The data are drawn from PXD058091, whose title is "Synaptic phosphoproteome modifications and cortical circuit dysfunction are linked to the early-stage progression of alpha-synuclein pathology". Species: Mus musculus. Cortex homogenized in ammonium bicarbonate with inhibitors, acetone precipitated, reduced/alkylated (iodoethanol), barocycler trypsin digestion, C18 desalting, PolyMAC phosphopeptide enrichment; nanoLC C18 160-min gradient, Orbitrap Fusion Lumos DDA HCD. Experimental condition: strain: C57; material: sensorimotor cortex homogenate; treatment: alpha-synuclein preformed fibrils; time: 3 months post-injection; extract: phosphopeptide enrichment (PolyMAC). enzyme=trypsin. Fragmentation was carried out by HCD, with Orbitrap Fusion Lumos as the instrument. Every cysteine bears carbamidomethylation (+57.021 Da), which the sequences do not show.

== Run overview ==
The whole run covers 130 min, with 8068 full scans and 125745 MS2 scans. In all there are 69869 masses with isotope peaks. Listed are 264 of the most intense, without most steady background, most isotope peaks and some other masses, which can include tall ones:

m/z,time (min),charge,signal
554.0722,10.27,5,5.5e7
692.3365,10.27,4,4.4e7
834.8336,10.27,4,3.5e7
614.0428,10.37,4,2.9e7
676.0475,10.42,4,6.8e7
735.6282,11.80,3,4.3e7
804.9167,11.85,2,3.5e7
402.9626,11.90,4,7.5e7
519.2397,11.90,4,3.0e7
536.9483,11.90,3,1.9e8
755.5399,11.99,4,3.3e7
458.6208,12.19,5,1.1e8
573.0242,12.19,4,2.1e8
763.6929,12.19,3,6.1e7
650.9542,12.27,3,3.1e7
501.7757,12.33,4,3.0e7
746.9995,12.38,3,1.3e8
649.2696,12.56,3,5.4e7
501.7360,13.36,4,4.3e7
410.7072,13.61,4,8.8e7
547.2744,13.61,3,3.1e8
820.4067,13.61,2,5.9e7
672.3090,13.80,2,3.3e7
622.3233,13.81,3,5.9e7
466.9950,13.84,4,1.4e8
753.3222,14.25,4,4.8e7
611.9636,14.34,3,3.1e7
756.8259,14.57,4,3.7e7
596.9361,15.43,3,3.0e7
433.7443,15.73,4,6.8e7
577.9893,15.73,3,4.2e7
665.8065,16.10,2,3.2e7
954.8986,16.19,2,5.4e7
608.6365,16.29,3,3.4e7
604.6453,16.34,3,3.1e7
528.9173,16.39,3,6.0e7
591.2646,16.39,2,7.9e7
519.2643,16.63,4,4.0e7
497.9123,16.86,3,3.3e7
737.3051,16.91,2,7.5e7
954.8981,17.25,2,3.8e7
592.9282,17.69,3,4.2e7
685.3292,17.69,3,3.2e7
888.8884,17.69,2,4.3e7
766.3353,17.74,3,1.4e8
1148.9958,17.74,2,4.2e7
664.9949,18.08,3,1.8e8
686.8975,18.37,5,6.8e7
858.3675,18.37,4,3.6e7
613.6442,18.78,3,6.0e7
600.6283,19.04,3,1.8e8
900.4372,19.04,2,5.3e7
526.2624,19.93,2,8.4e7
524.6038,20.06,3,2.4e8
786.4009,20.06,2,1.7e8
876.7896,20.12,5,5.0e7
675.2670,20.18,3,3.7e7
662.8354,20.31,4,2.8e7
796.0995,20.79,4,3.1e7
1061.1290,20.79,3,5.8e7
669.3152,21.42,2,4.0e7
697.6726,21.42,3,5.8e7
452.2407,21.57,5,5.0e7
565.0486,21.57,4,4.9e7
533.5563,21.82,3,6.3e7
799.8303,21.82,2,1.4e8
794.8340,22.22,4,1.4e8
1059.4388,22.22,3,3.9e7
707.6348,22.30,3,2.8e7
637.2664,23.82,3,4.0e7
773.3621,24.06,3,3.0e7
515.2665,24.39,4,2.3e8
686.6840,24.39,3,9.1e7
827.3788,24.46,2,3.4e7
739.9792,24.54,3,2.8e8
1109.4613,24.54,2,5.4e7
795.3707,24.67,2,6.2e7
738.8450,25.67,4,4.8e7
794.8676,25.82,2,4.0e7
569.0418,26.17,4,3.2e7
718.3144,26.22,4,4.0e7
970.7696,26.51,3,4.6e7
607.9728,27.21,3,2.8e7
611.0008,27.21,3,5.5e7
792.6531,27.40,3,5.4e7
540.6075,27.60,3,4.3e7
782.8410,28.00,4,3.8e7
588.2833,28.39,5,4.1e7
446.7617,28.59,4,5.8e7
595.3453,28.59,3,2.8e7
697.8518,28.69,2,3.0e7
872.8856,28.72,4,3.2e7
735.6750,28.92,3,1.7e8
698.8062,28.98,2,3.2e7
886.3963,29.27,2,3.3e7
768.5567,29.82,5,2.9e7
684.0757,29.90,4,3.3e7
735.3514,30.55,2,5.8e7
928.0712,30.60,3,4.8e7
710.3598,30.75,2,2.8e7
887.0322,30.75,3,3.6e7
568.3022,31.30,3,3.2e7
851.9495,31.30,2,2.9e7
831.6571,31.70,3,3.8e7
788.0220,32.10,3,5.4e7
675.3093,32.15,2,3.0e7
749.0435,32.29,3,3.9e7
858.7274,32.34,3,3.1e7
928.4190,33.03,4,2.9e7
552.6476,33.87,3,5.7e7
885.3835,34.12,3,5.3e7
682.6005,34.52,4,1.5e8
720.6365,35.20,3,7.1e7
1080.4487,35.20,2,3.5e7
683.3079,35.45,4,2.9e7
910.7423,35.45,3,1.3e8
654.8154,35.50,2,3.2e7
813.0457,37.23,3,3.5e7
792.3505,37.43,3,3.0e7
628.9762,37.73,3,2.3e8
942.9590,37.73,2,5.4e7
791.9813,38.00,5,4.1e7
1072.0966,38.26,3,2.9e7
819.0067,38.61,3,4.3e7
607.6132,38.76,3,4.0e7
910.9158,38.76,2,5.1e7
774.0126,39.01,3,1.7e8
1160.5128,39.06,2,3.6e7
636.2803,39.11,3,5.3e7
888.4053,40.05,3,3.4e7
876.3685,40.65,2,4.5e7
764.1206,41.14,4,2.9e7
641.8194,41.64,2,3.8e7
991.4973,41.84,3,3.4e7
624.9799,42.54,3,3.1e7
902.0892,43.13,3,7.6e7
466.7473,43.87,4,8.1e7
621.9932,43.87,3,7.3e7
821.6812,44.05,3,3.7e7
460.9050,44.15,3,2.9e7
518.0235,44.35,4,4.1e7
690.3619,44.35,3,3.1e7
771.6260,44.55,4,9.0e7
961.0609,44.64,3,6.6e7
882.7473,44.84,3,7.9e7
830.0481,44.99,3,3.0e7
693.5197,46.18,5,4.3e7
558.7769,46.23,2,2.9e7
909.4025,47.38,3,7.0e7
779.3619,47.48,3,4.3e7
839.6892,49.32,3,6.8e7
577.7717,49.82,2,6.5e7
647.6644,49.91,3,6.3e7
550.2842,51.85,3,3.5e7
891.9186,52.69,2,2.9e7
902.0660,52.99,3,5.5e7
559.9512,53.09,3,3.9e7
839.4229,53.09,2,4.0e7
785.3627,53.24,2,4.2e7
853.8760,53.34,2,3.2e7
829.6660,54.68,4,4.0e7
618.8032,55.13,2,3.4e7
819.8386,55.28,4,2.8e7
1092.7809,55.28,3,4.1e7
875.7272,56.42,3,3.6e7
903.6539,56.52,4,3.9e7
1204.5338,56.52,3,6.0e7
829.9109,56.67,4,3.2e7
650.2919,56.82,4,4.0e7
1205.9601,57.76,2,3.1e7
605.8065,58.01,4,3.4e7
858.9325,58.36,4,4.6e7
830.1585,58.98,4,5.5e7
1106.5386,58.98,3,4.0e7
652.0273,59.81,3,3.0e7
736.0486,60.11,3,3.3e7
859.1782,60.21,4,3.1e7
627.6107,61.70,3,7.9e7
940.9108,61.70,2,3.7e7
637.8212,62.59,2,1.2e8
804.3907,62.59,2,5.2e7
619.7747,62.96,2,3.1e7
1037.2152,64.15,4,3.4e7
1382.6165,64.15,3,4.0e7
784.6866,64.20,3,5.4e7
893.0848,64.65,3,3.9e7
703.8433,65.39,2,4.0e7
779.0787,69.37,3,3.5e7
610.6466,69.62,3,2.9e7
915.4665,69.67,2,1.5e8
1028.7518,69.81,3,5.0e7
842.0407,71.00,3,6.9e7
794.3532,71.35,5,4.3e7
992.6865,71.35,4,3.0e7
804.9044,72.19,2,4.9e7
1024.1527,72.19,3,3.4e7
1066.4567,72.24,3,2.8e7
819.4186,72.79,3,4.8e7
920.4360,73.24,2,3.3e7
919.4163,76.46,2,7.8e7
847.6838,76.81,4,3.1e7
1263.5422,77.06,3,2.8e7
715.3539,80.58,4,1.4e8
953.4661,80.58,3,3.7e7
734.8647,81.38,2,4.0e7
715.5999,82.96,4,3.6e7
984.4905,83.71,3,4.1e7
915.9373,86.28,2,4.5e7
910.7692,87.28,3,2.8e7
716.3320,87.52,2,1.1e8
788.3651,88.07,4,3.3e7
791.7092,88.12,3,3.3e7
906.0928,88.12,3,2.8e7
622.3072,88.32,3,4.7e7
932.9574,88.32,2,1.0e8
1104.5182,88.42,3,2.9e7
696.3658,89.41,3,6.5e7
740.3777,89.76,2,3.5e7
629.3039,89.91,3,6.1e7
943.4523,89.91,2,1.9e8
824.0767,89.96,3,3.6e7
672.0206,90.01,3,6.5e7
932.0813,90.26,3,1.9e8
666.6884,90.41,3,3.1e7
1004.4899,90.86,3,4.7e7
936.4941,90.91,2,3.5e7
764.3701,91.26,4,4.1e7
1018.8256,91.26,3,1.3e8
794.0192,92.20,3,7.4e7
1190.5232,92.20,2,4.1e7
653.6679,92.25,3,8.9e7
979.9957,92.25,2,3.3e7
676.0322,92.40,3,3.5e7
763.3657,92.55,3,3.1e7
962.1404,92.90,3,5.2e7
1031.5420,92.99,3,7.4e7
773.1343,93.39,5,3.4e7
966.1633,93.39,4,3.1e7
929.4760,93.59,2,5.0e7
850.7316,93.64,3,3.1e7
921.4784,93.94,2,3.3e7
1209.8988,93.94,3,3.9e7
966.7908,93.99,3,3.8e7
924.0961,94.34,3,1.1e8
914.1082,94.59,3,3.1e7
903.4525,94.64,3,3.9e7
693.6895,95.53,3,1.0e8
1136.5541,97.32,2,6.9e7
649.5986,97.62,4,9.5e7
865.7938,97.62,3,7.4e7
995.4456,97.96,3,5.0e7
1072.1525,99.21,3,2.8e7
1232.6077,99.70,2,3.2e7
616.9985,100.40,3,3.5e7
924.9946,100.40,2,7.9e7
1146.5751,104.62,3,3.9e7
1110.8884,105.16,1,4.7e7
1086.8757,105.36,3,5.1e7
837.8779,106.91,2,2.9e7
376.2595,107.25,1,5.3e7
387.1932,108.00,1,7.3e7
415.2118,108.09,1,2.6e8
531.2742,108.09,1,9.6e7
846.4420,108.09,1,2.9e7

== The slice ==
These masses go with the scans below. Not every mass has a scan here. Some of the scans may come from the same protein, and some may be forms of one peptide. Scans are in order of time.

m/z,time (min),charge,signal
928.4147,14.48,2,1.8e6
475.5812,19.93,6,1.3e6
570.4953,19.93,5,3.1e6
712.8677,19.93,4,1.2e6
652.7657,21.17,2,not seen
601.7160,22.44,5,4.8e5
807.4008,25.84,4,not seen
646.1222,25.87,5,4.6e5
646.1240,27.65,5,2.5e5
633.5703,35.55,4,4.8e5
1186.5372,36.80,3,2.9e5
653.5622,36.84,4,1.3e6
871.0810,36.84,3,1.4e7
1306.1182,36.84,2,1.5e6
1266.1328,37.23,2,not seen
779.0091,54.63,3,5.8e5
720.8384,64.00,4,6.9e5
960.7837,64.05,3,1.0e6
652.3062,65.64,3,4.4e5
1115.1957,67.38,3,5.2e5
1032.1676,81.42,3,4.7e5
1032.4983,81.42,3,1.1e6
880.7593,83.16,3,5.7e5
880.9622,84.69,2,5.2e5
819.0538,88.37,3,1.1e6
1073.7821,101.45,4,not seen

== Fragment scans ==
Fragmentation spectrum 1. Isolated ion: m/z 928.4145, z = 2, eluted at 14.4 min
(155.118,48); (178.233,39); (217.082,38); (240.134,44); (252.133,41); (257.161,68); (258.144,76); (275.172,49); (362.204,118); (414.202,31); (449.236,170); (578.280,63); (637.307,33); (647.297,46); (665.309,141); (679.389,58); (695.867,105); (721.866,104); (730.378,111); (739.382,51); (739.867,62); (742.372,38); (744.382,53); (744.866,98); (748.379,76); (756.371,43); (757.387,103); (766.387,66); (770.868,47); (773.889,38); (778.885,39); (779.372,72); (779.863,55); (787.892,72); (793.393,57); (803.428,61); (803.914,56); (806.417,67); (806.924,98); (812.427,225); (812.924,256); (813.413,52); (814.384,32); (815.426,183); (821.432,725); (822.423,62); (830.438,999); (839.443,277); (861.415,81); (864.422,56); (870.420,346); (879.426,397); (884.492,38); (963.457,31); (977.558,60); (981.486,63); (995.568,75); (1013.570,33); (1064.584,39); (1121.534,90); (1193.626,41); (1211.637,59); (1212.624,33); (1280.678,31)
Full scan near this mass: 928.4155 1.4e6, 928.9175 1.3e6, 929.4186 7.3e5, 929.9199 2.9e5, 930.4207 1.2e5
Matched peaks: 275.172 is y2 +QK; 362.204 is y3 +S; 449.236 is y4 +S; 578.280 is y5 +E; 665.309 is y6 +S; 981.486 is y9 +TSK; 637.307 is b5; 257.161 is y2-H2O; 258.144 is y2-NH3; 647.297 is y6-H2O; 1121.534 is y11-H3PO4; 695.867 is y13-H3PO4++; 779.372 is y14-H3PO4++; 879.426 is precursor-H3PO4++
Possible identities:
  LSS[Phospho]LRAS[Phospho]TSKSESSQK (0.45)
  LS[Phospho]SLRAS[Phospho]TSKSESSQK (0.45)
From: Small ribosomal subunit protein eS6 (Rps6, P62754)

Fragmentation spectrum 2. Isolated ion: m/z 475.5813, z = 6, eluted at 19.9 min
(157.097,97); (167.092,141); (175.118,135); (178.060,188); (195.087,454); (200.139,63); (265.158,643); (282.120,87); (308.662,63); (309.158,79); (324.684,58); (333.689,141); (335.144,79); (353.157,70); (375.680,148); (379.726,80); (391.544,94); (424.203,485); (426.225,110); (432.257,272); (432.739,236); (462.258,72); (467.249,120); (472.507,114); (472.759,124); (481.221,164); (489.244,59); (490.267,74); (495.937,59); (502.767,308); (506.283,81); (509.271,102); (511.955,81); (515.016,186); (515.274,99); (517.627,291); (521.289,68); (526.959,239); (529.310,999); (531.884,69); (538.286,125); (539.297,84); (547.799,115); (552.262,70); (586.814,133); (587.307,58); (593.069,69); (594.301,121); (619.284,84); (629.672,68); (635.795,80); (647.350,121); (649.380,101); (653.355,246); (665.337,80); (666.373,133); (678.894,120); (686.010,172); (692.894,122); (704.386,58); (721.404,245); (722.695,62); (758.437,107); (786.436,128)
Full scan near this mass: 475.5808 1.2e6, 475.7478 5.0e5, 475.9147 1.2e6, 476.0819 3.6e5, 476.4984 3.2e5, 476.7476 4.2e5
Matched peaks: 175.118 is y1 +R; 432.257 is y4 +GTV; 529.310 is y5 +P; 265.158 is y5++; 666.373 is y6 +H; 333.689 is y6++; 432.739 is y8++ +PT; 635.795 is y12++; 424.203 is y12+++; 686.010 is y19+++; 195.087 is b2 +GH; 282.120 is b3 +S; 353.157 is b4 +A; 481.221 is b5 +Q; 594.301 is b6 +I; 665.337 is b7 +A; 721.404 is b14++; 526.959 is b15+++ +H; 324.684 is y6-H2O++; 467.249 is y9-H3PO4++; 502.767 is y10-H3PO4++; 538.286 is y11-H3PO4++; 586.814 is y12-H3PO4++; 335.144 is b4-H2O; 167.092 is a2; 200.139 is int. AK; 649.380 is int. PIRPGQ
Possible identities:
  GHSAQIAKPIRPGQHPAAS[Phospho]PTHPGTVR (0.98)
From: Kinesin-1 heavy chain (Kif5b, Q61768)

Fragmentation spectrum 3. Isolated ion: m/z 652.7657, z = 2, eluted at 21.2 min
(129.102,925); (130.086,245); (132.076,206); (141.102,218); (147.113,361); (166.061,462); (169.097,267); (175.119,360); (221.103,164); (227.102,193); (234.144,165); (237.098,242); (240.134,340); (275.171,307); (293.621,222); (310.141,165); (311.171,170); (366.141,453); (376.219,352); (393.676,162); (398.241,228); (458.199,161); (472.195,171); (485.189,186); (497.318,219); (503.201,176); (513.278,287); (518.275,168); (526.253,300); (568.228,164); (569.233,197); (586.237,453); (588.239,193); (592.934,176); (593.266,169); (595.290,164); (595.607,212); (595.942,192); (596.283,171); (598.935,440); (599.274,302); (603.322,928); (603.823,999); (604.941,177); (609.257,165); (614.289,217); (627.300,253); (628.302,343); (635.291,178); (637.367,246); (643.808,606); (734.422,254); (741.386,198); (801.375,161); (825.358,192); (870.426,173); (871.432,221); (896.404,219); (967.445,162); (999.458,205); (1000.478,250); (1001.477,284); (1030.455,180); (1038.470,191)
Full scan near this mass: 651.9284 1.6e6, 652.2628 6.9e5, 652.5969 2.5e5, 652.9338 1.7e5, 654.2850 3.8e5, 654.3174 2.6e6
Matched peaks: 147.113 is y1 +K; 234.144 is y2 +S; 526.253 is y4 +YE; 801.375 is y6 +FQ; 1030.455 is y8 +ND; 129.102 is y1-H2O; 130.086 is y1-NH3
Possible identities:
  NCNDFQYESK (0.90)
From: 14-3-3 protein eta (Ywhah, P68510)

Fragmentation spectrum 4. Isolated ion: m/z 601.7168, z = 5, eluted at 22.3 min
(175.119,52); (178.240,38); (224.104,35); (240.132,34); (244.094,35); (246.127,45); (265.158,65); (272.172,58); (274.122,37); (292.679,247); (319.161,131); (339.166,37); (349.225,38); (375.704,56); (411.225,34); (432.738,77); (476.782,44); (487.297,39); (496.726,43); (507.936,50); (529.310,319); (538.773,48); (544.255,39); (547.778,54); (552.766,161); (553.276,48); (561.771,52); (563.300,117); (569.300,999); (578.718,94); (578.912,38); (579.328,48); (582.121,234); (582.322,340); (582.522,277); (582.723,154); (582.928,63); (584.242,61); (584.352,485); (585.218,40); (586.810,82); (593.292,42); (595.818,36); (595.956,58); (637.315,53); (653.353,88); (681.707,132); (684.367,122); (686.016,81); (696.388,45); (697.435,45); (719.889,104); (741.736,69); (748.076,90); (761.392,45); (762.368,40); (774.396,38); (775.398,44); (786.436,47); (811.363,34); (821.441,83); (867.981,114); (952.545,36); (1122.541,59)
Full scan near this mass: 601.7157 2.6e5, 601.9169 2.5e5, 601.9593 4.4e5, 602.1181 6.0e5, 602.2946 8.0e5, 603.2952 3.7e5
Compared with scan 2, this peptide measures about 156.10 Da heavier. The peaks in common include scan 2's y1, y5, y5++, y8++ and y19+++. Shifted by that mass: scan 2's b5 to 637.315 (b6 here), b7 to 821.441 (b8 here).
Matched peaks: 175.119 is y1 +R; 529.310 is y5; 265.158 is y5++; 432.738 is y8++ +PTH; 686.016 is y19+++; 637.315 is b6; 319.161 is b6++; 375.704 is b7++ +I; 821.441 is b8 +A; 411.225 is b8++; 867.981 is b16++; 586.810 is y12-H3PO4++; 246.127 is b5-H2O++; 582.121 is precursor-H3PO4^5; 240.132 is int. PAA; 582.322 is precursor-H3PO4^5 13C; 582.522 is precursor-H3PO4^5 13C2; 582.723 is precursor-H3PO4^5 13C3
Possible identities:
  RGHSAQIAKPIRPGQHPAAS[Phospho]PTHPGTVR (0.90)
From: Kinesin-1 heavy chain (Kif5b, Q61768)

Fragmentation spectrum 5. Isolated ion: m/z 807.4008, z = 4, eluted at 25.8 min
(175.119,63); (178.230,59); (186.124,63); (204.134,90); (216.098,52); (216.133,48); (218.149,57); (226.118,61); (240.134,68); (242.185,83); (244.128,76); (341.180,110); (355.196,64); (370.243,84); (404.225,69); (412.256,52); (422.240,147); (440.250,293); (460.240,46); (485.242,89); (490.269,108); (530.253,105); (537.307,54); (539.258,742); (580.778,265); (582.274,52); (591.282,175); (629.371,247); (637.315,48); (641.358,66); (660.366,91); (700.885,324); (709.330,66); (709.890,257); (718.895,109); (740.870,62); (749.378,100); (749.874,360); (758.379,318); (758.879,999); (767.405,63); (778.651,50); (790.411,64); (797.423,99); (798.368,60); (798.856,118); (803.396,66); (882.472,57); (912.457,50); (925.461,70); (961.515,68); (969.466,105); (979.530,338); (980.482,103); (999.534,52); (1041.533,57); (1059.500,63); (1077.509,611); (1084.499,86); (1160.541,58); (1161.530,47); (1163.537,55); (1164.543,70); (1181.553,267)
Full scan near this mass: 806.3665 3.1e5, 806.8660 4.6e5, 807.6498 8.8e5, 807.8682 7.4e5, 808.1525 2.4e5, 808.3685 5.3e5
Matched peaks: 204.134 is y2 +GK; 660.366 is y7; 797.423 is y8 +H; 912.457 is y9 +D; 969.466 is y10 +G; 485.242 is y10++; 1084.499 is y11 +N[Deamidated]; 1181.553 is y12 +P; 591.282 is y12++; 242.185 is b2 +LK; 370.243 is b3 +Q; 186.124 is y2-H2O; 1163.537 is y12-H2O; 1164.543 is y12-NH3; 582.274 is y12-H2O++; 803.396 is y16-NH3++
Possible identities:
  LKQS[Phospho]QAQSKPTTPEKAELPN[Deamidated]GDHAQSGLGK (0.80)
  another sequence or form (0.20)
From: Brefeldin A-inhibited guanine nucleotide-exchange protein 2 (Arfgef2, A2A5R2), if the peptide is right

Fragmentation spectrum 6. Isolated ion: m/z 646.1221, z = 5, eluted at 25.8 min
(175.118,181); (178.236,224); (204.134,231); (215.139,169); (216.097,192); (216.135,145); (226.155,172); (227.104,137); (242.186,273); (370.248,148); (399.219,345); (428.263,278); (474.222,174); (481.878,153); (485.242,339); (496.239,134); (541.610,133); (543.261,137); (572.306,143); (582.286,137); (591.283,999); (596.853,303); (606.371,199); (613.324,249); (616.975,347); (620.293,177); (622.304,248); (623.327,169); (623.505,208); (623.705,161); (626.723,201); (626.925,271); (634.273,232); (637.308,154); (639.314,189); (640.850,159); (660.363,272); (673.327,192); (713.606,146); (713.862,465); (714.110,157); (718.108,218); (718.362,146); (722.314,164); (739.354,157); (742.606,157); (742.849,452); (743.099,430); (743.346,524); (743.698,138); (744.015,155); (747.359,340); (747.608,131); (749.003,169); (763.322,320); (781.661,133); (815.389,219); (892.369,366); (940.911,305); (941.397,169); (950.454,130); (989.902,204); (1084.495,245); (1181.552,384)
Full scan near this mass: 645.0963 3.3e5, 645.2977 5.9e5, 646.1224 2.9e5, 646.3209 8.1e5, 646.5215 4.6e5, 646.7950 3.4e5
Matched peaks: 204.134 is y2 +GK; 660.363 is y7; 399.219 is y8++ +H; 485.242 is y10++ +GD; 1084.495 is y11 +N[Deamidated]; 1181.552 is y12 +P; 591.283 is y12++; 541.610 is y16+++; 616.975 is y18+++ +PE; 623.505 is y29^5; 242.186 is b2 +LK; 370.248 is b3 +Q; 639.314 is b11++; 572.306 is y6-NH3; 582.286 is y12-H2O++; 739.354 is y15-NH3++; 640.850 is b12-H3PO4++; 623.705 is y29^5 13C
Possible identities:
  LKQS[Phospho]QAQSKPTTPEKAELPN[Deamidated]GDHAQSGLGK (0.35)
  another sequence or form (0.65)
From: Brefeldin A-inhibited guanine nucleotide-exchange protein 2 (Arfgef2, A2A5R2), if the peptide is right

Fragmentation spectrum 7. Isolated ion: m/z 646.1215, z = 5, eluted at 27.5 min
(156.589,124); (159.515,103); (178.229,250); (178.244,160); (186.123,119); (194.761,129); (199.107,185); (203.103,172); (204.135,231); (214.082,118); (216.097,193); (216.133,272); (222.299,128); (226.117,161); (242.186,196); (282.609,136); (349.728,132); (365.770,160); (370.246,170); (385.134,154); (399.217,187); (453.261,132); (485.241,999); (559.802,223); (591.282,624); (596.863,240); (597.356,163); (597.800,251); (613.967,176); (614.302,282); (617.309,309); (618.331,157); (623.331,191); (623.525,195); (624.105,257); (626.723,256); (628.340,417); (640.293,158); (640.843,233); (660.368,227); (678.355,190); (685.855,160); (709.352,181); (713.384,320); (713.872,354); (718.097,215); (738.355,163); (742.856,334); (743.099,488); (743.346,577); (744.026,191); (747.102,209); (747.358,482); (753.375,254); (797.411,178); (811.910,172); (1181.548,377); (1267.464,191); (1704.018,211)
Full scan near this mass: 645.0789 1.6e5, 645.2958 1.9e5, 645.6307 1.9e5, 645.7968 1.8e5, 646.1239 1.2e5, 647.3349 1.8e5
Matched peaks: 204.135 is y2 +GK; 660.368 is y7; 399.217 is y8++ +H; 485.241 is y10++ +GD; 1181.548 is y12 +PN[Deamidated]; 591.282 is y12++; 811.910 is y16++; 242.186 is b2 +LK; 370.246 is b3 +Q; 753.375 is b20+++; 186.123 is y2-H2O; 640.843 is b12-H3PO4++; 385.134 is int. PN[Deamidated]GD
Possible identities:
  LKQS[Phospho]QAQSKPTTPEKAELPN[Deamidated]GDHAQSGLGK (0.75)
  another sequence or form (0.25)
From: Brefeldin A-inhibited guanine nucleotide-exchange protein 2 (Arfgef2, A2A5R2), if the peptide is right

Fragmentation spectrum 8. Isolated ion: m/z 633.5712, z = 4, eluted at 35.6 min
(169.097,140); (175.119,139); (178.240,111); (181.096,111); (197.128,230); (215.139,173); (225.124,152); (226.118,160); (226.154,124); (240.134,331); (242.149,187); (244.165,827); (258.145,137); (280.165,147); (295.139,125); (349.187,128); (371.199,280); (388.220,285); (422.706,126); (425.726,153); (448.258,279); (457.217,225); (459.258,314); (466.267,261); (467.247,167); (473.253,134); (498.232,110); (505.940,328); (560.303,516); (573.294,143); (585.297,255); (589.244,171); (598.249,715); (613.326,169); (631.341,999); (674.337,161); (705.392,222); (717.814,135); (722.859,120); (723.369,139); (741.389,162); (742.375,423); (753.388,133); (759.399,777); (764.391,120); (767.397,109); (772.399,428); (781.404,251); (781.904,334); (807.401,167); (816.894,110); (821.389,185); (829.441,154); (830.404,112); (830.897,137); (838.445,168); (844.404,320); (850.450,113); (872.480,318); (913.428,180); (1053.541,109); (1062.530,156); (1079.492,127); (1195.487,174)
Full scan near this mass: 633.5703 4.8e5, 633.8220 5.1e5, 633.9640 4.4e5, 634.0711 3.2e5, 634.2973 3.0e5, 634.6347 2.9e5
Matched peaks: 244.165 is y2 +PK; 388.220 is y4 +GS; 459.258 is y5 +A; 560.303 is y6 +T; 631.341 is y7 +A; 759.399 is y8 +Q; 872.480 is y9 +I; 830.404 is b14++; 226.154 is y2-H2O; 613.326 is y7-H2O; 741.389 is y8-H2O; 742.375 is y8-NH3; 225.124 is b2-H2O; 1053.541 is b9-H2O; 781.404 is b14-H3PO4++; 821.389 is b14-H2O++; 215.139 is a2; 197.128 is int. PV; 226.118 is int. PQ; 240.134 is int. EK-H2O; 242.149 is int. IQ; 258.145 is int. EK; 781.904 is b14-H3PO4++ 13C
Possible identities:
  ELEKPMQSKPQS[Phospho]PVIQATAGSPK (0.60)
  ELEKPMQS[Phospho]KPQSPVIQATAGSPK (0.25)
From: Brefeldin A-inhibited guanine nucleotide-exchange protein 2 (Arfgef2, A2A5R2)

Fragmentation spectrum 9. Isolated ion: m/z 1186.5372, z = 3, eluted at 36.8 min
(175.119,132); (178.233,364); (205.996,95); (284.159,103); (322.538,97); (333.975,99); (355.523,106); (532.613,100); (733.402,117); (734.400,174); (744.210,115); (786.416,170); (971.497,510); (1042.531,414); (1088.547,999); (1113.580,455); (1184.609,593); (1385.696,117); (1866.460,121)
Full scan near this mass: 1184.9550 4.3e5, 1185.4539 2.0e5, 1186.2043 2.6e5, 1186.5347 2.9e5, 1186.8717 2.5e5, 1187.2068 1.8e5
Matched peaks: nothing assigned
Possible identities: no confident match

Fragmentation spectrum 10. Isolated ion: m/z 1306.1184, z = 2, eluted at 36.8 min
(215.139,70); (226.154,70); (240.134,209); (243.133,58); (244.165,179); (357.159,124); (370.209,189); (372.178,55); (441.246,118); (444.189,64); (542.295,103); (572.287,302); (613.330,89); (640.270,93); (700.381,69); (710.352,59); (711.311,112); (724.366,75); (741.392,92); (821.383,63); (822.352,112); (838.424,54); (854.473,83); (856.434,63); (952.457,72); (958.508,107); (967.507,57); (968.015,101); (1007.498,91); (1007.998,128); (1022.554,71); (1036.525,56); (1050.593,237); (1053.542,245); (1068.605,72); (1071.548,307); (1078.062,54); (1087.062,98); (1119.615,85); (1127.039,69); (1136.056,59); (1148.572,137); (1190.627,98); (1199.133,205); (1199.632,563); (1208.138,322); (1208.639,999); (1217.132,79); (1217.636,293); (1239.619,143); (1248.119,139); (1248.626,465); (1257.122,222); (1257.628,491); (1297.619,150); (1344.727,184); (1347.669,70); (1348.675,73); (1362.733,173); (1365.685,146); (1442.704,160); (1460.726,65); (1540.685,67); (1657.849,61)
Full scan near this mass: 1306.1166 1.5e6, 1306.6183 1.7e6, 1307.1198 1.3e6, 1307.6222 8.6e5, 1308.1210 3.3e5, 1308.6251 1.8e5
Matched peaks: 244.165 is y2 +PK; 640.270 is y6; 711.311 is y7 +A; 952.457 is y9 +IQ; 1148.572 is y11 +PV; 1540.685 is y14 +PQS[Phospho]; 243.133 is b2 +EL; 372.178 is b3 +E; 856.434 is b7; 1071.548 is b9 +SK; 226.154 is y2-H2O; 370.209 is y4-H3PO4; 441.246 is y5-H3PO4; 542.295 is y6-H3PO4; 613.330 is y7-H3PO4; 741.392 is y8-H3PO4; 822.352 is y8-NH3; 854.473 is y9-H3PO4; 1050.593 is y11-H3PO4; 1442.704 is y14-H3PO4; 1657.849 is y16-H3PO4; 1007.498 is y19-H3PO4++; 1136.056 is y21-H3PO4++; 710.352 is b6-H2O; 838.424 is b7-H2O; 1053.542 is b9-H2O; 1365.685 is b12-H3PO4; 821.383 is b14-H2O++; 215.139 is a2; 1257.122 is precursor-H3PO4++; 1297.619 is precursor-NH3++; 357.159 is int. PMQ; 444.189 is int. PMQS; 572.287 is int. PMQSK; 1007.998 is y19-H3PO4++ 13C; 1257.628 is precursor-H3PO4++ 13C
Possible identities:
  ELEKPMQSKPQS[Phospho]PVIQATAGS[Phospho]PK (0.90)
  ELEKPMQS[Phospho]KPQSPVIQATAGS[Phospho]PK (0.05)
From: Brefeldin A-inhibited guanine nucleotide-exchange protein 2 (Arfgef2, A2A5R2)

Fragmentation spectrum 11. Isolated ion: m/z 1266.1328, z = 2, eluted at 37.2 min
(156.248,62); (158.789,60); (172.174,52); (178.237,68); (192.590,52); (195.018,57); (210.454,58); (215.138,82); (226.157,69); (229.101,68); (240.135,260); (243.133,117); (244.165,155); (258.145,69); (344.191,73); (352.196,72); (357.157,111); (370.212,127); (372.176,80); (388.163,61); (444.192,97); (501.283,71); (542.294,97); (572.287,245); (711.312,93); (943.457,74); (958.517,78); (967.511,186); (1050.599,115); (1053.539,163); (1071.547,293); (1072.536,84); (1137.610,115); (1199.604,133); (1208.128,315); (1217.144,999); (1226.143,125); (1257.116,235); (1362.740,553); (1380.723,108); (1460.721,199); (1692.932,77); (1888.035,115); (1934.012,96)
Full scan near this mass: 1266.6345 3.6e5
Against scan 10, this peptide measures about 79.97 Da lighter. The peaks in common include scan 10's b2, b3, b9, y2 and y7. Shifted by that mass: scan 10's y14 to 1460.721.
Matched peaks: 244.165 is y2 +PK; 711.312 is y7; 1460.721 is y14; 243.133 is b2 +EL; 372.176 is b3 +E; 943.457 is b8; 1071.547 is b9 +K; 226.157 is y2-H2O; 370.212 is y4-H3PO4; 542.294 is y6-H3PO4; 1050.599 is y11-H3PO4; 1137.610 is y12-H3PO4; 1362.740 is y14-H3PO4; 1934.012 is y19-H3PO4; 967.511 is y19-H3PO4++; 1053.539 is b9-H2O; 215.138 is a2; 1217.144 is precursor-H3PO4++; 1257.116 is precursor-H2O++; 229.101 is int. PM; 240.135 is int. EK-H2O; 258.145 is int. EK; 344.191 is int. QSK; 357.157 is int. PMQ; 444.192 is int. PMQS; 572.287 is int. PMQSK
Possible identities:
  ELEKPMQSKPQSPVIQATAGS[Phospho]PK (0.98)
From: Brefeldin A-inhibited guanine nucleotide-exchange protein 2 (Arfgef2, A2A5R2)

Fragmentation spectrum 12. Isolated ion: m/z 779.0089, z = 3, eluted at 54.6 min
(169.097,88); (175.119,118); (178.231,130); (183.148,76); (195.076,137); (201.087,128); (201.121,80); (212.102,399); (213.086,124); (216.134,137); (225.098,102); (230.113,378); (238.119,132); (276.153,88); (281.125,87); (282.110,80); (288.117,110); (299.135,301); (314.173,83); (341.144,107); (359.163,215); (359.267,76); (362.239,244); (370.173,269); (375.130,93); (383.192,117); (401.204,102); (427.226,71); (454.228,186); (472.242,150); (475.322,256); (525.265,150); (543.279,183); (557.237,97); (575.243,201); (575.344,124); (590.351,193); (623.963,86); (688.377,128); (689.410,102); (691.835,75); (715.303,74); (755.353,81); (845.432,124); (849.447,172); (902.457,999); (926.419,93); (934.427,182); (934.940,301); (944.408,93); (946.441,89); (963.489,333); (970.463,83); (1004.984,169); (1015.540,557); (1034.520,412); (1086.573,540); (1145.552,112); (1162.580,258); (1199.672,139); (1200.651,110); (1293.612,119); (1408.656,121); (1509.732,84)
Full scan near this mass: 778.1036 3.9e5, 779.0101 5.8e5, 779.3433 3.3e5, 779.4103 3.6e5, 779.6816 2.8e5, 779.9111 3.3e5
Matched peaks: 362.239 is y3 +SKK; 475.322 is y4 +I; 590.351 is y5 +D; 689.410 is y6 +V; 849.447 is y7 +C; 963.489 is y8 +N; 1034.520 is y9 +A; 1162.580 is y10 +Q; 1293.612 is y11 +M; 1408.656 is y12 +D; 755.353 is y13++ +T; 934.427 is y16++ +PNF; 230.113 is b2 +TQ; 1145.552 is y10-NH3; 212.102 is b2-H2O; 213.086 is b2-NH3; 299.135 is b3-H3PO4; 370.173 is b4-H3PO4; 944.408 is b9-H3PO4; 375.130 is int. DMQ; 575.243 is int. PNFTD
Possible identities:
  TQS[Phospho]APNFTDMQANCVDISKK (0.98)
From: Oxysterol-binding protein-related protein 6 (Osbpl6, Q8BXR9)
Further peaks fit a co-eluting peptide: ASAELALGENNEVLK [z=2] - 472.242 is b5; 543.279 is b6; 845.432 is y7; 902.457 is y8; 1015.540 is y9; 1086.573 is y10

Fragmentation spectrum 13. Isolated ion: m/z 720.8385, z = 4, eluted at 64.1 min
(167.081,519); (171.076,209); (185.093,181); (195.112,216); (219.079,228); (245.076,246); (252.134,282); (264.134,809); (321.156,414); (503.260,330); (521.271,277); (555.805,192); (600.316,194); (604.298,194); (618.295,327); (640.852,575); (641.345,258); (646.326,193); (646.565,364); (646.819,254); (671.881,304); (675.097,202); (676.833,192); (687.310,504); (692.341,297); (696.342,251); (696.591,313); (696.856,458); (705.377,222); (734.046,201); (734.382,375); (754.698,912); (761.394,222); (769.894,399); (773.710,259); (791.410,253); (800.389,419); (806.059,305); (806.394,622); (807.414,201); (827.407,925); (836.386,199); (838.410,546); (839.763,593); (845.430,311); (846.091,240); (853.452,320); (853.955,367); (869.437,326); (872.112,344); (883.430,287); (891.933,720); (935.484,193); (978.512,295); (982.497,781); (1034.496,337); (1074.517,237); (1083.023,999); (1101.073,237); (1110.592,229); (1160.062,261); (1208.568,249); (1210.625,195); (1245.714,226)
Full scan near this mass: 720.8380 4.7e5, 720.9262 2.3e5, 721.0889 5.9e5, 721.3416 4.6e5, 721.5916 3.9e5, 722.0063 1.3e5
Matched peaks: 604.298 is y5; 845.430 is y7 +LQ; 982.497 is y8 +H; 1110.592 is y9 +K; 555.805 is y9++; 640.852 is y11++ +GL; 705.377 is y12++ +E; 769.894 is y13++ +E; 827.407 is y14++ +D; 891.933 is y15++ +E; 1034.496 is y18++ +GDL; 1083.023 is y19++ +P; 754.698 is y20+++ +P; 1160.062 is y21++ +G; 773.710 is y21+++; 806.059 is y22+++ +P; 838.410 is y23+++ +P; 696.856 is y12-NH3++; 1074.517 is y19-NH3++; 521.271 is b6-H3PO4; 696.342 is precursor-H3PO4++++; 195.112 is int. PP; 245.076 is int. ED; 252.134 is int. PPG; 503.260 is int. PPGPPG; 696.591 is precursor-H3PO4++++ 13C; 806.394 is y22+++ 13C
Possible identities:
  ISS[Phospho]PPGPPGDLEDEEGLKHLQQEAEK (0.70)
  IS[Phospho]SPPGPPGDLEDEEGLKHLQQEAEK (0.30)
From: GRB10-interacting GYF protein 1 (Gigyf1, Q99MR1)

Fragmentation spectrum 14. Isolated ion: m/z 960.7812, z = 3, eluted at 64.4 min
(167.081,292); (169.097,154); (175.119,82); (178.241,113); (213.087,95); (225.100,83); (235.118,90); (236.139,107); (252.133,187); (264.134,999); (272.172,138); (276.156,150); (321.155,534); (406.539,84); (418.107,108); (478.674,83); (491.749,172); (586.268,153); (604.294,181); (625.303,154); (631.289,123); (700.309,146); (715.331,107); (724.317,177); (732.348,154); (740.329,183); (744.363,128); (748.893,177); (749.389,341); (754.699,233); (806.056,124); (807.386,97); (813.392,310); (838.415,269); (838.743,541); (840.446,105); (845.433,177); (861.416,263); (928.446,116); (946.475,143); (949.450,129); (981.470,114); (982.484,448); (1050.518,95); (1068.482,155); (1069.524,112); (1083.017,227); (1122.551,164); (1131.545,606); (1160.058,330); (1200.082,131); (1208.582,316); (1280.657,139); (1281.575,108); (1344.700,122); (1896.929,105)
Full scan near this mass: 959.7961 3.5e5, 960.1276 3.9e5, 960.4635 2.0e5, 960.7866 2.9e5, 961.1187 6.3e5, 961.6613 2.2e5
Matched peaks: 276.156 is y2 +EK; 604.294 is y5 +QEA; 732.348 is y6 +Q; 845.433 is y7 +L; 982.484 is y8 +H; 491.749 is y8++; 1083.017 is y19++; 1131.545 is y20++ +P; 1160.058 is y21++ +G; 1208.582 is y22++ +P; 715.331 is y6-NH3; 252.133 is int. PPG
Possible identities:
  ISS[Phospho]PPGPPGDLEDEEGLKHLQQEAEK (0.60)
  IS[Phospho]SPPGPPGDLEDEEGLKHLQQEAEK (0.30)
From: GRB10-interacting GYF protein 1 (Gigyf1, Q99MR1)

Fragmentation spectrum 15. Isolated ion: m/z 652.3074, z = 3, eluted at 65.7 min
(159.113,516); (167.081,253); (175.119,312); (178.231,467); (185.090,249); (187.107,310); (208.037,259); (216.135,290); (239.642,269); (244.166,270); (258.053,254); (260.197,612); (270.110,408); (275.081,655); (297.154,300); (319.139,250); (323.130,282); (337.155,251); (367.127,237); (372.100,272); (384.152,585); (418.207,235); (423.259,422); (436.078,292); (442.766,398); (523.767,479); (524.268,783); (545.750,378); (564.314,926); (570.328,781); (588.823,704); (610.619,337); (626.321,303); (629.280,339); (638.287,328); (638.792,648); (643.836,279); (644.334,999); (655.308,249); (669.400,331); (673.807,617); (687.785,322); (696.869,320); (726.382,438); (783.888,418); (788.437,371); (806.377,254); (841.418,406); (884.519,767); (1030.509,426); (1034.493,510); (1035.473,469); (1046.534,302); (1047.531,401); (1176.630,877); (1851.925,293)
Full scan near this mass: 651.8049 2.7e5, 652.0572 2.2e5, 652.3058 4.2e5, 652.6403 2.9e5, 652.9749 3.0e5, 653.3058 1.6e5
Matched peaks: 260.197 is y2 +LK; 423.259 is y3 +Y; 570.328 is y4 +F; 669.400 is y5 +V; 884.519 is y7 +SK; 442.766 is y7++; 1176.630 is y9 +YE; 588.823 is y9++; 726.382 is y11++ +FQ; 783.888 is y12++ +D; 275.081 is b2 +NC; 643.836 is y10-H2O++; 644.334 is y10-NH3++; 258.053 is b2-NH3; 372.100 is b3-NH3
Possible identities:
  NCNDFQYESKVFYLK (0.99)
From: 14-3-3 protein eta (Ywhah, P68510)

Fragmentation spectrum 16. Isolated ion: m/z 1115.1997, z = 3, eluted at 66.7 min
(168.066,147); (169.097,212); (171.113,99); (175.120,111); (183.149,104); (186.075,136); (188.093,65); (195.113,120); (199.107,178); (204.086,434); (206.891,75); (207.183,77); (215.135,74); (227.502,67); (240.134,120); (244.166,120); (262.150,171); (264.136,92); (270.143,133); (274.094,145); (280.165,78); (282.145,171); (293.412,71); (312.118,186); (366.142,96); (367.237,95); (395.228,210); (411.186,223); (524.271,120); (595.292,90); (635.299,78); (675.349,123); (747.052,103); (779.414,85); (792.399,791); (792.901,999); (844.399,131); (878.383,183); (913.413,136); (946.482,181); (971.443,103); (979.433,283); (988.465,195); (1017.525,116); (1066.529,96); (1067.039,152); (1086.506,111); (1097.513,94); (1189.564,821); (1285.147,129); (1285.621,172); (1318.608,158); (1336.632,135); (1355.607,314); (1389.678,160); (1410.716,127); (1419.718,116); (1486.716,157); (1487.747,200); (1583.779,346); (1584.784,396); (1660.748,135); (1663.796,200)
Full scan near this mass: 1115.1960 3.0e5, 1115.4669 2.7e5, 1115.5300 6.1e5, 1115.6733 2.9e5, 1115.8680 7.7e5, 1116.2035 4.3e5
Matched peaks: 175.120 is y1 +R; 262.150 is y2 +S; 411.186 is y7++; 878.383 is y8 +G; 979.433 is y9 +T; 1189.564 is y11 +PL; 595.292 is y11++; 1389.678 is y13 +SL; 1486.716 is y14 +P; 1583.779 is y15 +P; 792.399 is y15++; 1086.506 is y20++; 199.107 is b2 +TP; 270.143 is b3 +A; 988.465 is b10; 1285.621 is y12-NH3; 971.443 is b10-NH3; 635.299 is b13-NH3++; 1355.607 is b14-H3PO4; 171.113 is a2; 169.097 is int. PA; 195.113 is int. PP; 282.145 is int. PPS; 395.228 is int. LPPS; 792.901 is y15++ 13C; 1584.784 is y15 13C
Possible identities:
  TPASSSETARPSNS[Phospho]PPLPPSLPLTGTAEEESR (0.80)
  TPASSSETARPS[Phospho]NSPPLPPSLPLTGTAEEESR (0.05)
From: Echinoderm microtubule-associated protein-like 4 (Eml4, Q3UMY5)

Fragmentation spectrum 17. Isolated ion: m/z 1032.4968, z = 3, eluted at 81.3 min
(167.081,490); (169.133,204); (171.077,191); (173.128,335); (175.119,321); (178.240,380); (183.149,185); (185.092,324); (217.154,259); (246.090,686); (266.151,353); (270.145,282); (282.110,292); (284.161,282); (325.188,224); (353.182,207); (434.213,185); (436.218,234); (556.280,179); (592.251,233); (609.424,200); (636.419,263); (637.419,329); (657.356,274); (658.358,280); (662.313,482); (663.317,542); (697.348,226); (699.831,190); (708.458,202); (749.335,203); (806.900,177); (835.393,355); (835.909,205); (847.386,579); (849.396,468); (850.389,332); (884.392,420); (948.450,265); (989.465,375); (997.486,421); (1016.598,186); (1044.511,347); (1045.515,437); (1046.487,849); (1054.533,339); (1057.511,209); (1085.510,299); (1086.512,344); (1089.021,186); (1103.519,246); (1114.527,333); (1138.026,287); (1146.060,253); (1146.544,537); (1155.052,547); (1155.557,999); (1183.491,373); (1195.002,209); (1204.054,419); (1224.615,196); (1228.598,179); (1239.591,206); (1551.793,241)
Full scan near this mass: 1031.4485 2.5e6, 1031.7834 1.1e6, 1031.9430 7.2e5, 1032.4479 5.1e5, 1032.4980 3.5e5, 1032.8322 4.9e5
Matched peaks: 217.154 is y2 +VV; 1183.491 is b9; 592.251 is b9++; 884.392 is b15++; 989.465 is b17++ +PL; 1046.487 is b18++ +N; 1146.544 is b20++ +LS; 1204.054 is b21++ +D; 556.280 is b5-H3PO4; 948.450 is b8-H3PO4; 1085.510 is b9-H3PO4; 699.831 is b12-H3PO4++; 806.900 is b14-H3PO4++; 835.393 is b15-H3PO4++; 997.486 is b18-H3PO4++; 1138.026 is b20-NH3++; 1155.052 is b21-H3PO4++; 266.151 is int. PSV-H2O; 284.161 is int. PSV; 325.188 is int. PLN; 1086.512 is b9-H3PO4 13C; 1155.557 is b21-H3PO4++ 13C
Possible identities:
  RSS[Phospho]KDTQYHPTDITGPLNLSDPSVSTVV selected as M+1 (0.40)
  RS[Phospho]SKDTQYHPTDITGPLNLSDPSVSTVV selected as M+1 (0.35)
  RSSKDT[Phospho]QYHPTDITGPLNLSDPSVSTVV selected as M+1 (0.15)
From: Glutamate receptor (Grin1, A2AI14)

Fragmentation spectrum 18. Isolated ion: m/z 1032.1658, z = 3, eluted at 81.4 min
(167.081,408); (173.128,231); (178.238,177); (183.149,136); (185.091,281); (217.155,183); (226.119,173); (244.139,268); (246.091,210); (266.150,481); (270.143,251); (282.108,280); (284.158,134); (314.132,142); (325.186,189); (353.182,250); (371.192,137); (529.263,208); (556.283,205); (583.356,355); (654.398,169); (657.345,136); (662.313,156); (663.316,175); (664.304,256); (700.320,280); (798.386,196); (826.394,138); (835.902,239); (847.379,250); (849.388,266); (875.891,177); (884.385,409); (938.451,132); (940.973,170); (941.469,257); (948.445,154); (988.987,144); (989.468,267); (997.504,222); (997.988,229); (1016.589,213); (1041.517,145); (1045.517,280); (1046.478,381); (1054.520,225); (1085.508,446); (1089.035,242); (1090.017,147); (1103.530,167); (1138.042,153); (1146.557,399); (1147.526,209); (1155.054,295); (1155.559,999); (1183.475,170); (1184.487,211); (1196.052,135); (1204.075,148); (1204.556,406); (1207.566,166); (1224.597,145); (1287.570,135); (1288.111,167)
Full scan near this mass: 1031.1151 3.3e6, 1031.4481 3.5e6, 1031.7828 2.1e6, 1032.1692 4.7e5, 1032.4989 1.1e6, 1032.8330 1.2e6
Matched peaks: 217.155 is y2 +VV; 244.139 is b2 +RS; 1183.475 is b9; 884.385 is b15++; 989.468 is b17++ +PL; 1046.478 is b18++ +N; 1146.557 is b20++ +LS; 556.283 is b5-H3PO4; 657.345 is b6-H3PO4; 948.445 is b8-H3PO4; 1085.508 is b9-H3PO4; 847.379 is b14-NH3++; 875.891 is b15-NH3++; 997.504 is b18-H3PO4++; 1138.042 is b20-NH3++; 1155.054 is b21-H3PO4++; 1287.570 is b23-NH3++; 266.150 is int. PSV-H2O; 284.158 is int. PSV; 314.132 is int. PTD; 325.186 is int. PLN; 371.192 is int. PSVS; 1184.487 is b9 13C
Possible identities:
  RSS[Phospho]KDTQYHPTDITGPLNLSDPSVSTVV (0.50)
  RS[Phospho]SKDTQYHPTDITGPLNLSDPSVSTVV (0.30)
  RSSKDT[Phospho]QYHPTDITGPLNLSDPSVSTVV (0.10)
From: Glutamate receptor (Grin1, A2AI14)

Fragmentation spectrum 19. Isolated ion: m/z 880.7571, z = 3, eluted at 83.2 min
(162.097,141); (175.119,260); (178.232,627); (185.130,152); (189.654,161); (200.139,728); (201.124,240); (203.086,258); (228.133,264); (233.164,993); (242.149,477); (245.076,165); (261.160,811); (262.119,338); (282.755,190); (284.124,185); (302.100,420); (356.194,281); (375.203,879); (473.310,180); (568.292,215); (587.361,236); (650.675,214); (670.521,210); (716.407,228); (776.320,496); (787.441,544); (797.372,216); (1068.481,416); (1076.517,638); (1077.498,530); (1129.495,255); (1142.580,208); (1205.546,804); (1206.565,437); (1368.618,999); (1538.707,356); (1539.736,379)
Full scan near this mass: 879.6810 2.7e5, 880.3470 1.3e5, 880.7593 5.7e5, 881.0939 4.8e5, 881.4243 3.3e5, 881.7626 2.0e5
Matched peaks: 473.310 is y4; 587.361 is y5 +N; 716.407 is y6 +E; 787.441 is y7 +A; 1076.517 is y9 +CE; 1205.546 is y10 +E; 1368.618 is y11 +Y; 1538.707 is y13 +GL; 261.160 is b2 +IF; 375.203 is b3 +N; 1068.481 is y18-NH3++; 233.164 is a2; 200.139 is int. NI-CO; 228.133 is int. NI; 242.149 is int. IQ; 245.076 is int. ED; 262.119 is int. FN; 302.100 is int. DEG; 356.194 is int. NIQ
Possible identities:
  IFNIQLEDEGLYECEAENIRGK (0.90)
From: Contactin-1 (Cntn1, P12960)

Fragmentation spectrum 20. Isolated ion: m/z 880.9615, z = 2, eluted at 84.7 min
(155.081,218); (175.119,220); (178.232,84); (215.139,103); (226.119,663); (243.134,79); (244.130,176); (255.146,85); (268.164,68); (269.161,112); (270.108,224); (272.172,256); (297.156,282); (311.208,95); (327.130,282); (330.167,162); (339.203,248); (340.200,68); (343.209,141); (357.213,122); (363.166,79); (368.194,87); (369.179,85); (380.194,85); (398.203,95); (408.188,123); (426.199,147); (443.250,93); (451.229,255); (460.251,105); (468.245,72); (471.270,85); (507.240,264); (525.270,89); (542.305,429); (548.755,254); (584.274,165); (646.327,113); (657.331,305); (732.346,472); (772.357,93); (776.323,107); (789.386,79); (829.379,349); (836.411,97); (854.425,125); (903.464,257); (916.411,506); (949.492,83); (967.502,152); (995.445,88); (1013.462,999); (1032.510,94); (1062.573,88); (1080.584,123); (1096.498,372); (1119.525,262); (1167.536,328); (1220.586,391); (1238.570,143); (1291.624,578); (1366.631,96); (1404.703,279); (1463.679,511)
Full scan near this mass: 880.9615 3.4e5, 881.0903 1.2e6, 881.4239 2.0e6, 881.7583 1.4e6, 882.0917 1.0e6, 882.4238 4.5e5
Matched peaks: 175.119 is y1 +R; 460.251 is y4 +GLD; 646.327 is y5 +W; 903.464 is y8 +GSL; 1032.510 is y9 +E; 1119.525 is y10 +S; 1220.586 is y11 +T; 1291.624 is y12 +A; 1404.703 is y13 +I; 244.130 is b3 +AAT; 357.213 is b4 +I; 226.119 is b3-H2O; 339.203 is b4-H2O
Possible identities:
  AATIIATSEGSLWGLDR (0.99)
From: cAMP-dependent protein kinase type II-alpha regulatory subunit (Prkar2a, P12367)

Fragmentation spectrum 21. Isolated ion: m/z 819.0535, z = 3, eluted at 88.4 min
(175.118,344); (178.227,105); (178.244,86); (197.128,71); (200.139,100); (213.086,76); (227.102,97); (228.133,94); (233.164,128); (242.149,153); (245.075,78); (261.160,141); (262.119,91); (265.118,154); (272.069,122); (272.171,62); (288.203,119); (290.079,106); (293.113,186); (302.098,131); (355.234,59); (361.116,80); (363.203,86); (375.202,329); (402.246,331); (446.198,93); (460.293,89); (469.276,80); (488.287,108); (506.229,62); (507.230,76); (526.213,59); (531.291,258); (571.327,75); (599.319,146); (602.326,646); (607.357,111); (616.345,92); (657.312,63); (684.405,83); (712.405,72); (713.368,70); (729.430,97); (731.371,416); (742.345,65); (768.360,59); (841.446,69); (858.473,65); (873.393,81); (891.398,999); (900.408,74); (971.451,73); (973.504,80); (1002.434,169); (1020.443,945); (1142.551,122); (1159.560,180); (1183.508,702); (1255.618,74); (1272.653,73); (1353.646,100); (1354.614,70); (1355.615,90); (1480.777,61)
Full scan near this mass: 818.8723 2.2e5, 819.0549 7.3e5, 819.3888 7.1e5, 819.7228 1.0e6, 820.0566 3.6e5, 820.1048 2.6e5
Against scan 19, this peptide measures about 185.11 Da lighter. The peaks in common include that scan's b2 and b3. Shifted by that mass: scan 19's y4 to 288.203 (y2 here), y5 to 402.246 (y3 here), y6 to 531.291 (y4 here), y7 to 602.326 (y5 here), y9 to 891.398 (y7 here).
Matched peaks: 175.118 is y1 +R; 288.203 is y2 +I; 402.246 is y3 +N; 531.291 is y4 +E; 602.326 is y5 +A; 731.371 is y6 +E; 891.398 is y7 +C; 446.198 is y7++; 1020.443 is y8 +E; 1183.508 is y9 +Y; 261.160 is b2 +IF; 375.202 is b3 +N; 488.287 is b4 +I; 616.345 is b5 +Q; 729.430 is b6 +L; 858.473 is b7 +E; 973.504 is b8 +D; 1159.560 is b10 +EG; 1272.653 is b11 +L; 713.368 is y6-H2O; 873.393 is y7-H2O; 1002.434 is y8-H2O; 599.319 is b5-NH3; 712.405 is b6-NH3; 841.446 is b7-NH3; 1142.551 is b10-NH3; 1255.618 is b11-NH3; 233.164 is a2; 460.293 is a4; 200.139 is int. NI-CO; 228.133 is int. NI; 242.149 is int. IQ; 245.075 is int. ED; 262.119 is int. FN; 265.118 is int. YE-CO; 272.069 is int. EC-H2O; 290.079 is int. EC; 293.113 is int. YE; 302.098 is int. DEG; 355.234 is int. IQL; 361.116 is int. CEA; 469.276 is int. NIQL
Possible identities:
  IFNIQLEDEGLYECEAENIR (0.99)
From: Contactin-1 (Cntn1, P12960)

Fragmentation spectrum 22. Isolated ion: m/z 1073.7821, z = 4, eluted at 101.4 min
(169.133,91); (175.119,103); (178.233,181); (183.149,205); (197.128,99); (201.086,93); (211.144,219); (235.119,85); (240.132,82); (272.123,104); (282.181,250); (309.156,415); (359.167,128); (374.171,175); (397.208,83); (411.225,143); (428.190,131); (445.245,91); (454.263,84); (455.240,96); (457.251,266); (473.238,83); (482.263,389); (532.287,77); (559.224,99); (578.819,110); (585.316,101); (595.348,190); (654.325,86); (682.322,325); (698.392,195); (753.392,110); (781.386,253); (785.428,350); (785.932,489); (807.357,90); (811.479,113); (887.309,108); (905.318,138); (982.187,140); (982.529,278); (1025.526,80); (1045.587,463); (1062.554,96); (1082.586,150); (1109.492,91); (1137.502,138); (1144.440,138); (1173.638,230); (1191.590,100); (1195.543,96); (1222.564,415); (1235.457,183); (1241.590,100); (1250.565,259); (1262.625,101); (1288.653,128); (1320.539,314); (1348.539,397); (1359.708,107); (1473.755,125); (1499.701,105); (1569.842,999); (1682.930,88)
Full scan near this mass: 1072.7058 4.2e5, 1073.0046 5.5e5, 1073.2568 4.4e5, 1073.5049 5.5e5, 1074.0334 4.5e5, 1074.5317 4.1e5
Matched peaks: 175.119 is y1 +R; 457.251 is y4 +PNA; 585.316 is y5 +Q; 698.392 is y6 +L; 811.479 is y7 +L; 1045.587 is y9 +PH; 1173.638 is y10 +Q; 1359.708 is y12 +AD; 1569.842 is y14 +PL; 785.428 is y14++; 1682.930 is y15 +I; 1082.586 is y20++; 982.187 is y27+++; 359.167 is b3 +RSD; 905.318 is b7; 1235.457 is b10 +LGC; 1348.539 is b11 +I; 578.819 is y10-NH3++; 428.190 is b4-H3PO4; 559.224 is b5-H3PO4; 887.309 is b7-H2O; 1250.565 is b11-H3PO4; 1320.539 is a11; 169.133 is int. VP-CO; 183.149 is int. IP-CO; 197.128 is int. VP; 201.086 is int. AE; 211.144 is int. IP; 235.119 is int. PH; 272.123 is int. AEA; 282.181 is int. PLA; 309.156 is int. PPN; 374.171 is int. PFE; 397.208 is int. PLAD; 411.225 is int. PLAE; 473.238 is int. PFEV; 482.263 is int. PLAEA; 682.322 is int. PPNPFE; 785.932 is y14++ 13C; 982.529 is y27+++ 13C
Possible identities:
  RSDS[Phospho]MTFLGCIPPNPFEVPLAEAIPLADQPHLLQPNAR (0.80)
  RS[Phospho]DSMTFLGCIPPNPFEVPLAEAIPLADQPHLLQPNAR (0.05)
  another sequence or form (0.15)
From: E3 ubiquitin-protein ligase UBR5 (Ubr5, Q80TP3)

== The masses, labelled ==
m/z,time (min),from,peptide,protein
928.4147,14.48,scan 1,LSS[Phospho]LRAS[Phospho]TSKSESSQK (site uncertain),Rps6
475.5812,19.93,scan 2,GHSAQIAKPIRPGQHPAAS[Phospho]PTHPGTVR,Kif5b
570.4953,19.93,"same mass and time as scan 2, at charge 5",GHSAQIAKPIRPGQHPAAS[Phospho]PTHPGTVR,Kif5b
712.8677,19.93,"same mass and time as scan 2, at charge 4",GHSAQIAKPIRPGQHPAAS[Phospho]PTHPGTVR,Kif5b
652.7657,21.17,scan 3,NCNDFQYESK,Ywhah
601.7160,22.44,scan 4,RGHSAQIAKPIRPGQHPAAS[Phospho]PTHPGTVR,Kif5b
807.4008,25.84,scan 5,LKQS[Phospho]QAQSKPTTPEKAELPN[Deamidated]GDHAQSGLGK (uncertain),"Arfgef2, if the peptide is right"
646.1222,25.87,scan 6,LKQS[Phospho]QAQSKPTTPEKAELPN[Deamidated]GDHAQSGLGK (only a guess),"Arfgef2, if the peptide is right"
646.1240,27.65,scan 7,LKQS[Phospho]QAQSKPTTPEKAELPN[Deamidated]GDHAQSGLGK (uncertain),"Arfgef2, if the peptide is right"
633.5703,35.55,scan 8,ELEKPMQSKPQS[Phospho]PVIQATAGSPK (site uncertain),Arfgef2
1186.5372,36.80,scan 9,unlabelled,-
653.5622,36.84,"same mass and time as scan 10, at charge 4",ELEKPMQSKPQS[Phospho]PVIQATAGS[Phospho]PK (site uncertain),Arfgef2
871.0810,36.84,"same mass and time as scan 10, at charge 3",ELEKPMQSKPQS[Phospho]PVIQATAGS[Phospho]PK (site uncertain),Arfgef2
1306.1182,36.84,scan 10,ELEKPMQSKPQS[Phospho]PVIQATAGS[Phospho]PK (site uncertain),Arfgef2
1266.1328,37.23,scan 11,ELEKPMQSKPQSPVIQATAGS[Phospho]PK,Arfgef2
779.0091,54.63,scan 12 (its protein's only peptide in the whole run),TQS[Phospho]APNFTDMQANCVDISKK,Osbpl6 (rests on one peptide)
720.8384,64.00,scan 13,ISS[Phospho]PPGPPGDLEDEEGLKHLQQEAEK (site uncertain),Gigyf1
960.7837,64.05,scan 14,ISS[Phospho]PPGPPGDLEDEEGLKHLQQEAEK (site uncertain),Gigyf1
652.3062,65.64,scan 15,NCNDFQYESKVFYLK,Ywhah
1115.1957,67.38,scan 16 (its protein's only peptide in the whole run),TPASSSETARPSNS[Phospho]PPLPPSLPLTGTAEEESR (site uncertain),Eml4 (rests on one peptide)
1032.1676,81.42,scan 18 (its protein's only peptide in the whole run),RSS[Phospho]KDTQYHPTDITGPLNLSDPSVSTVV (site uncertain),Grin1 (rests on one peptide)
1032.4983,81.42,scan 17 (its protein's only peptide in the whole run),RSS[Phospho]KDTQYHPTDITGPLNLSDPSVSTVV selected as M+1 (site uncertain),Grin1 (rests on one peptide)
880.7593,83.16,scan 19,IFNIQLEDEGLYECEAENIRGK,Cntn1
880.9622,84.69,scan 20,AATIIATSEGSLWGLDR,Prkar2a
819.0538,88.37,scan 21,IFNIQLEDEGLYECEAENIR,Cntn1
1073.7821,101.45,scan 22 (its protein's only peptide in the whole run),RSDS[Phospho]MTFLGCIPPNPFEVPLAEAIPLADQPHLLQPNAR (site uncertain),Ubr5 (rests on one peptide)

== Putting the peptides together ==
- Scans 2 and 4: 2 peptides of Kinesin-1 heavy chain (Kif5b, Q61768). These scans cover residues 914-941 of its 963 residues.
- Scans 3 and 15: 2 peptides of 14-3-3 protein eta (Ywhah, P68510). These scans cover residues 111-125 of its 246 residues.
- Scans 19 and 21: 2 peptides of Contactin-1 (Cntn1, P12960). These scans cover residues 297-318 of its 1020 residues.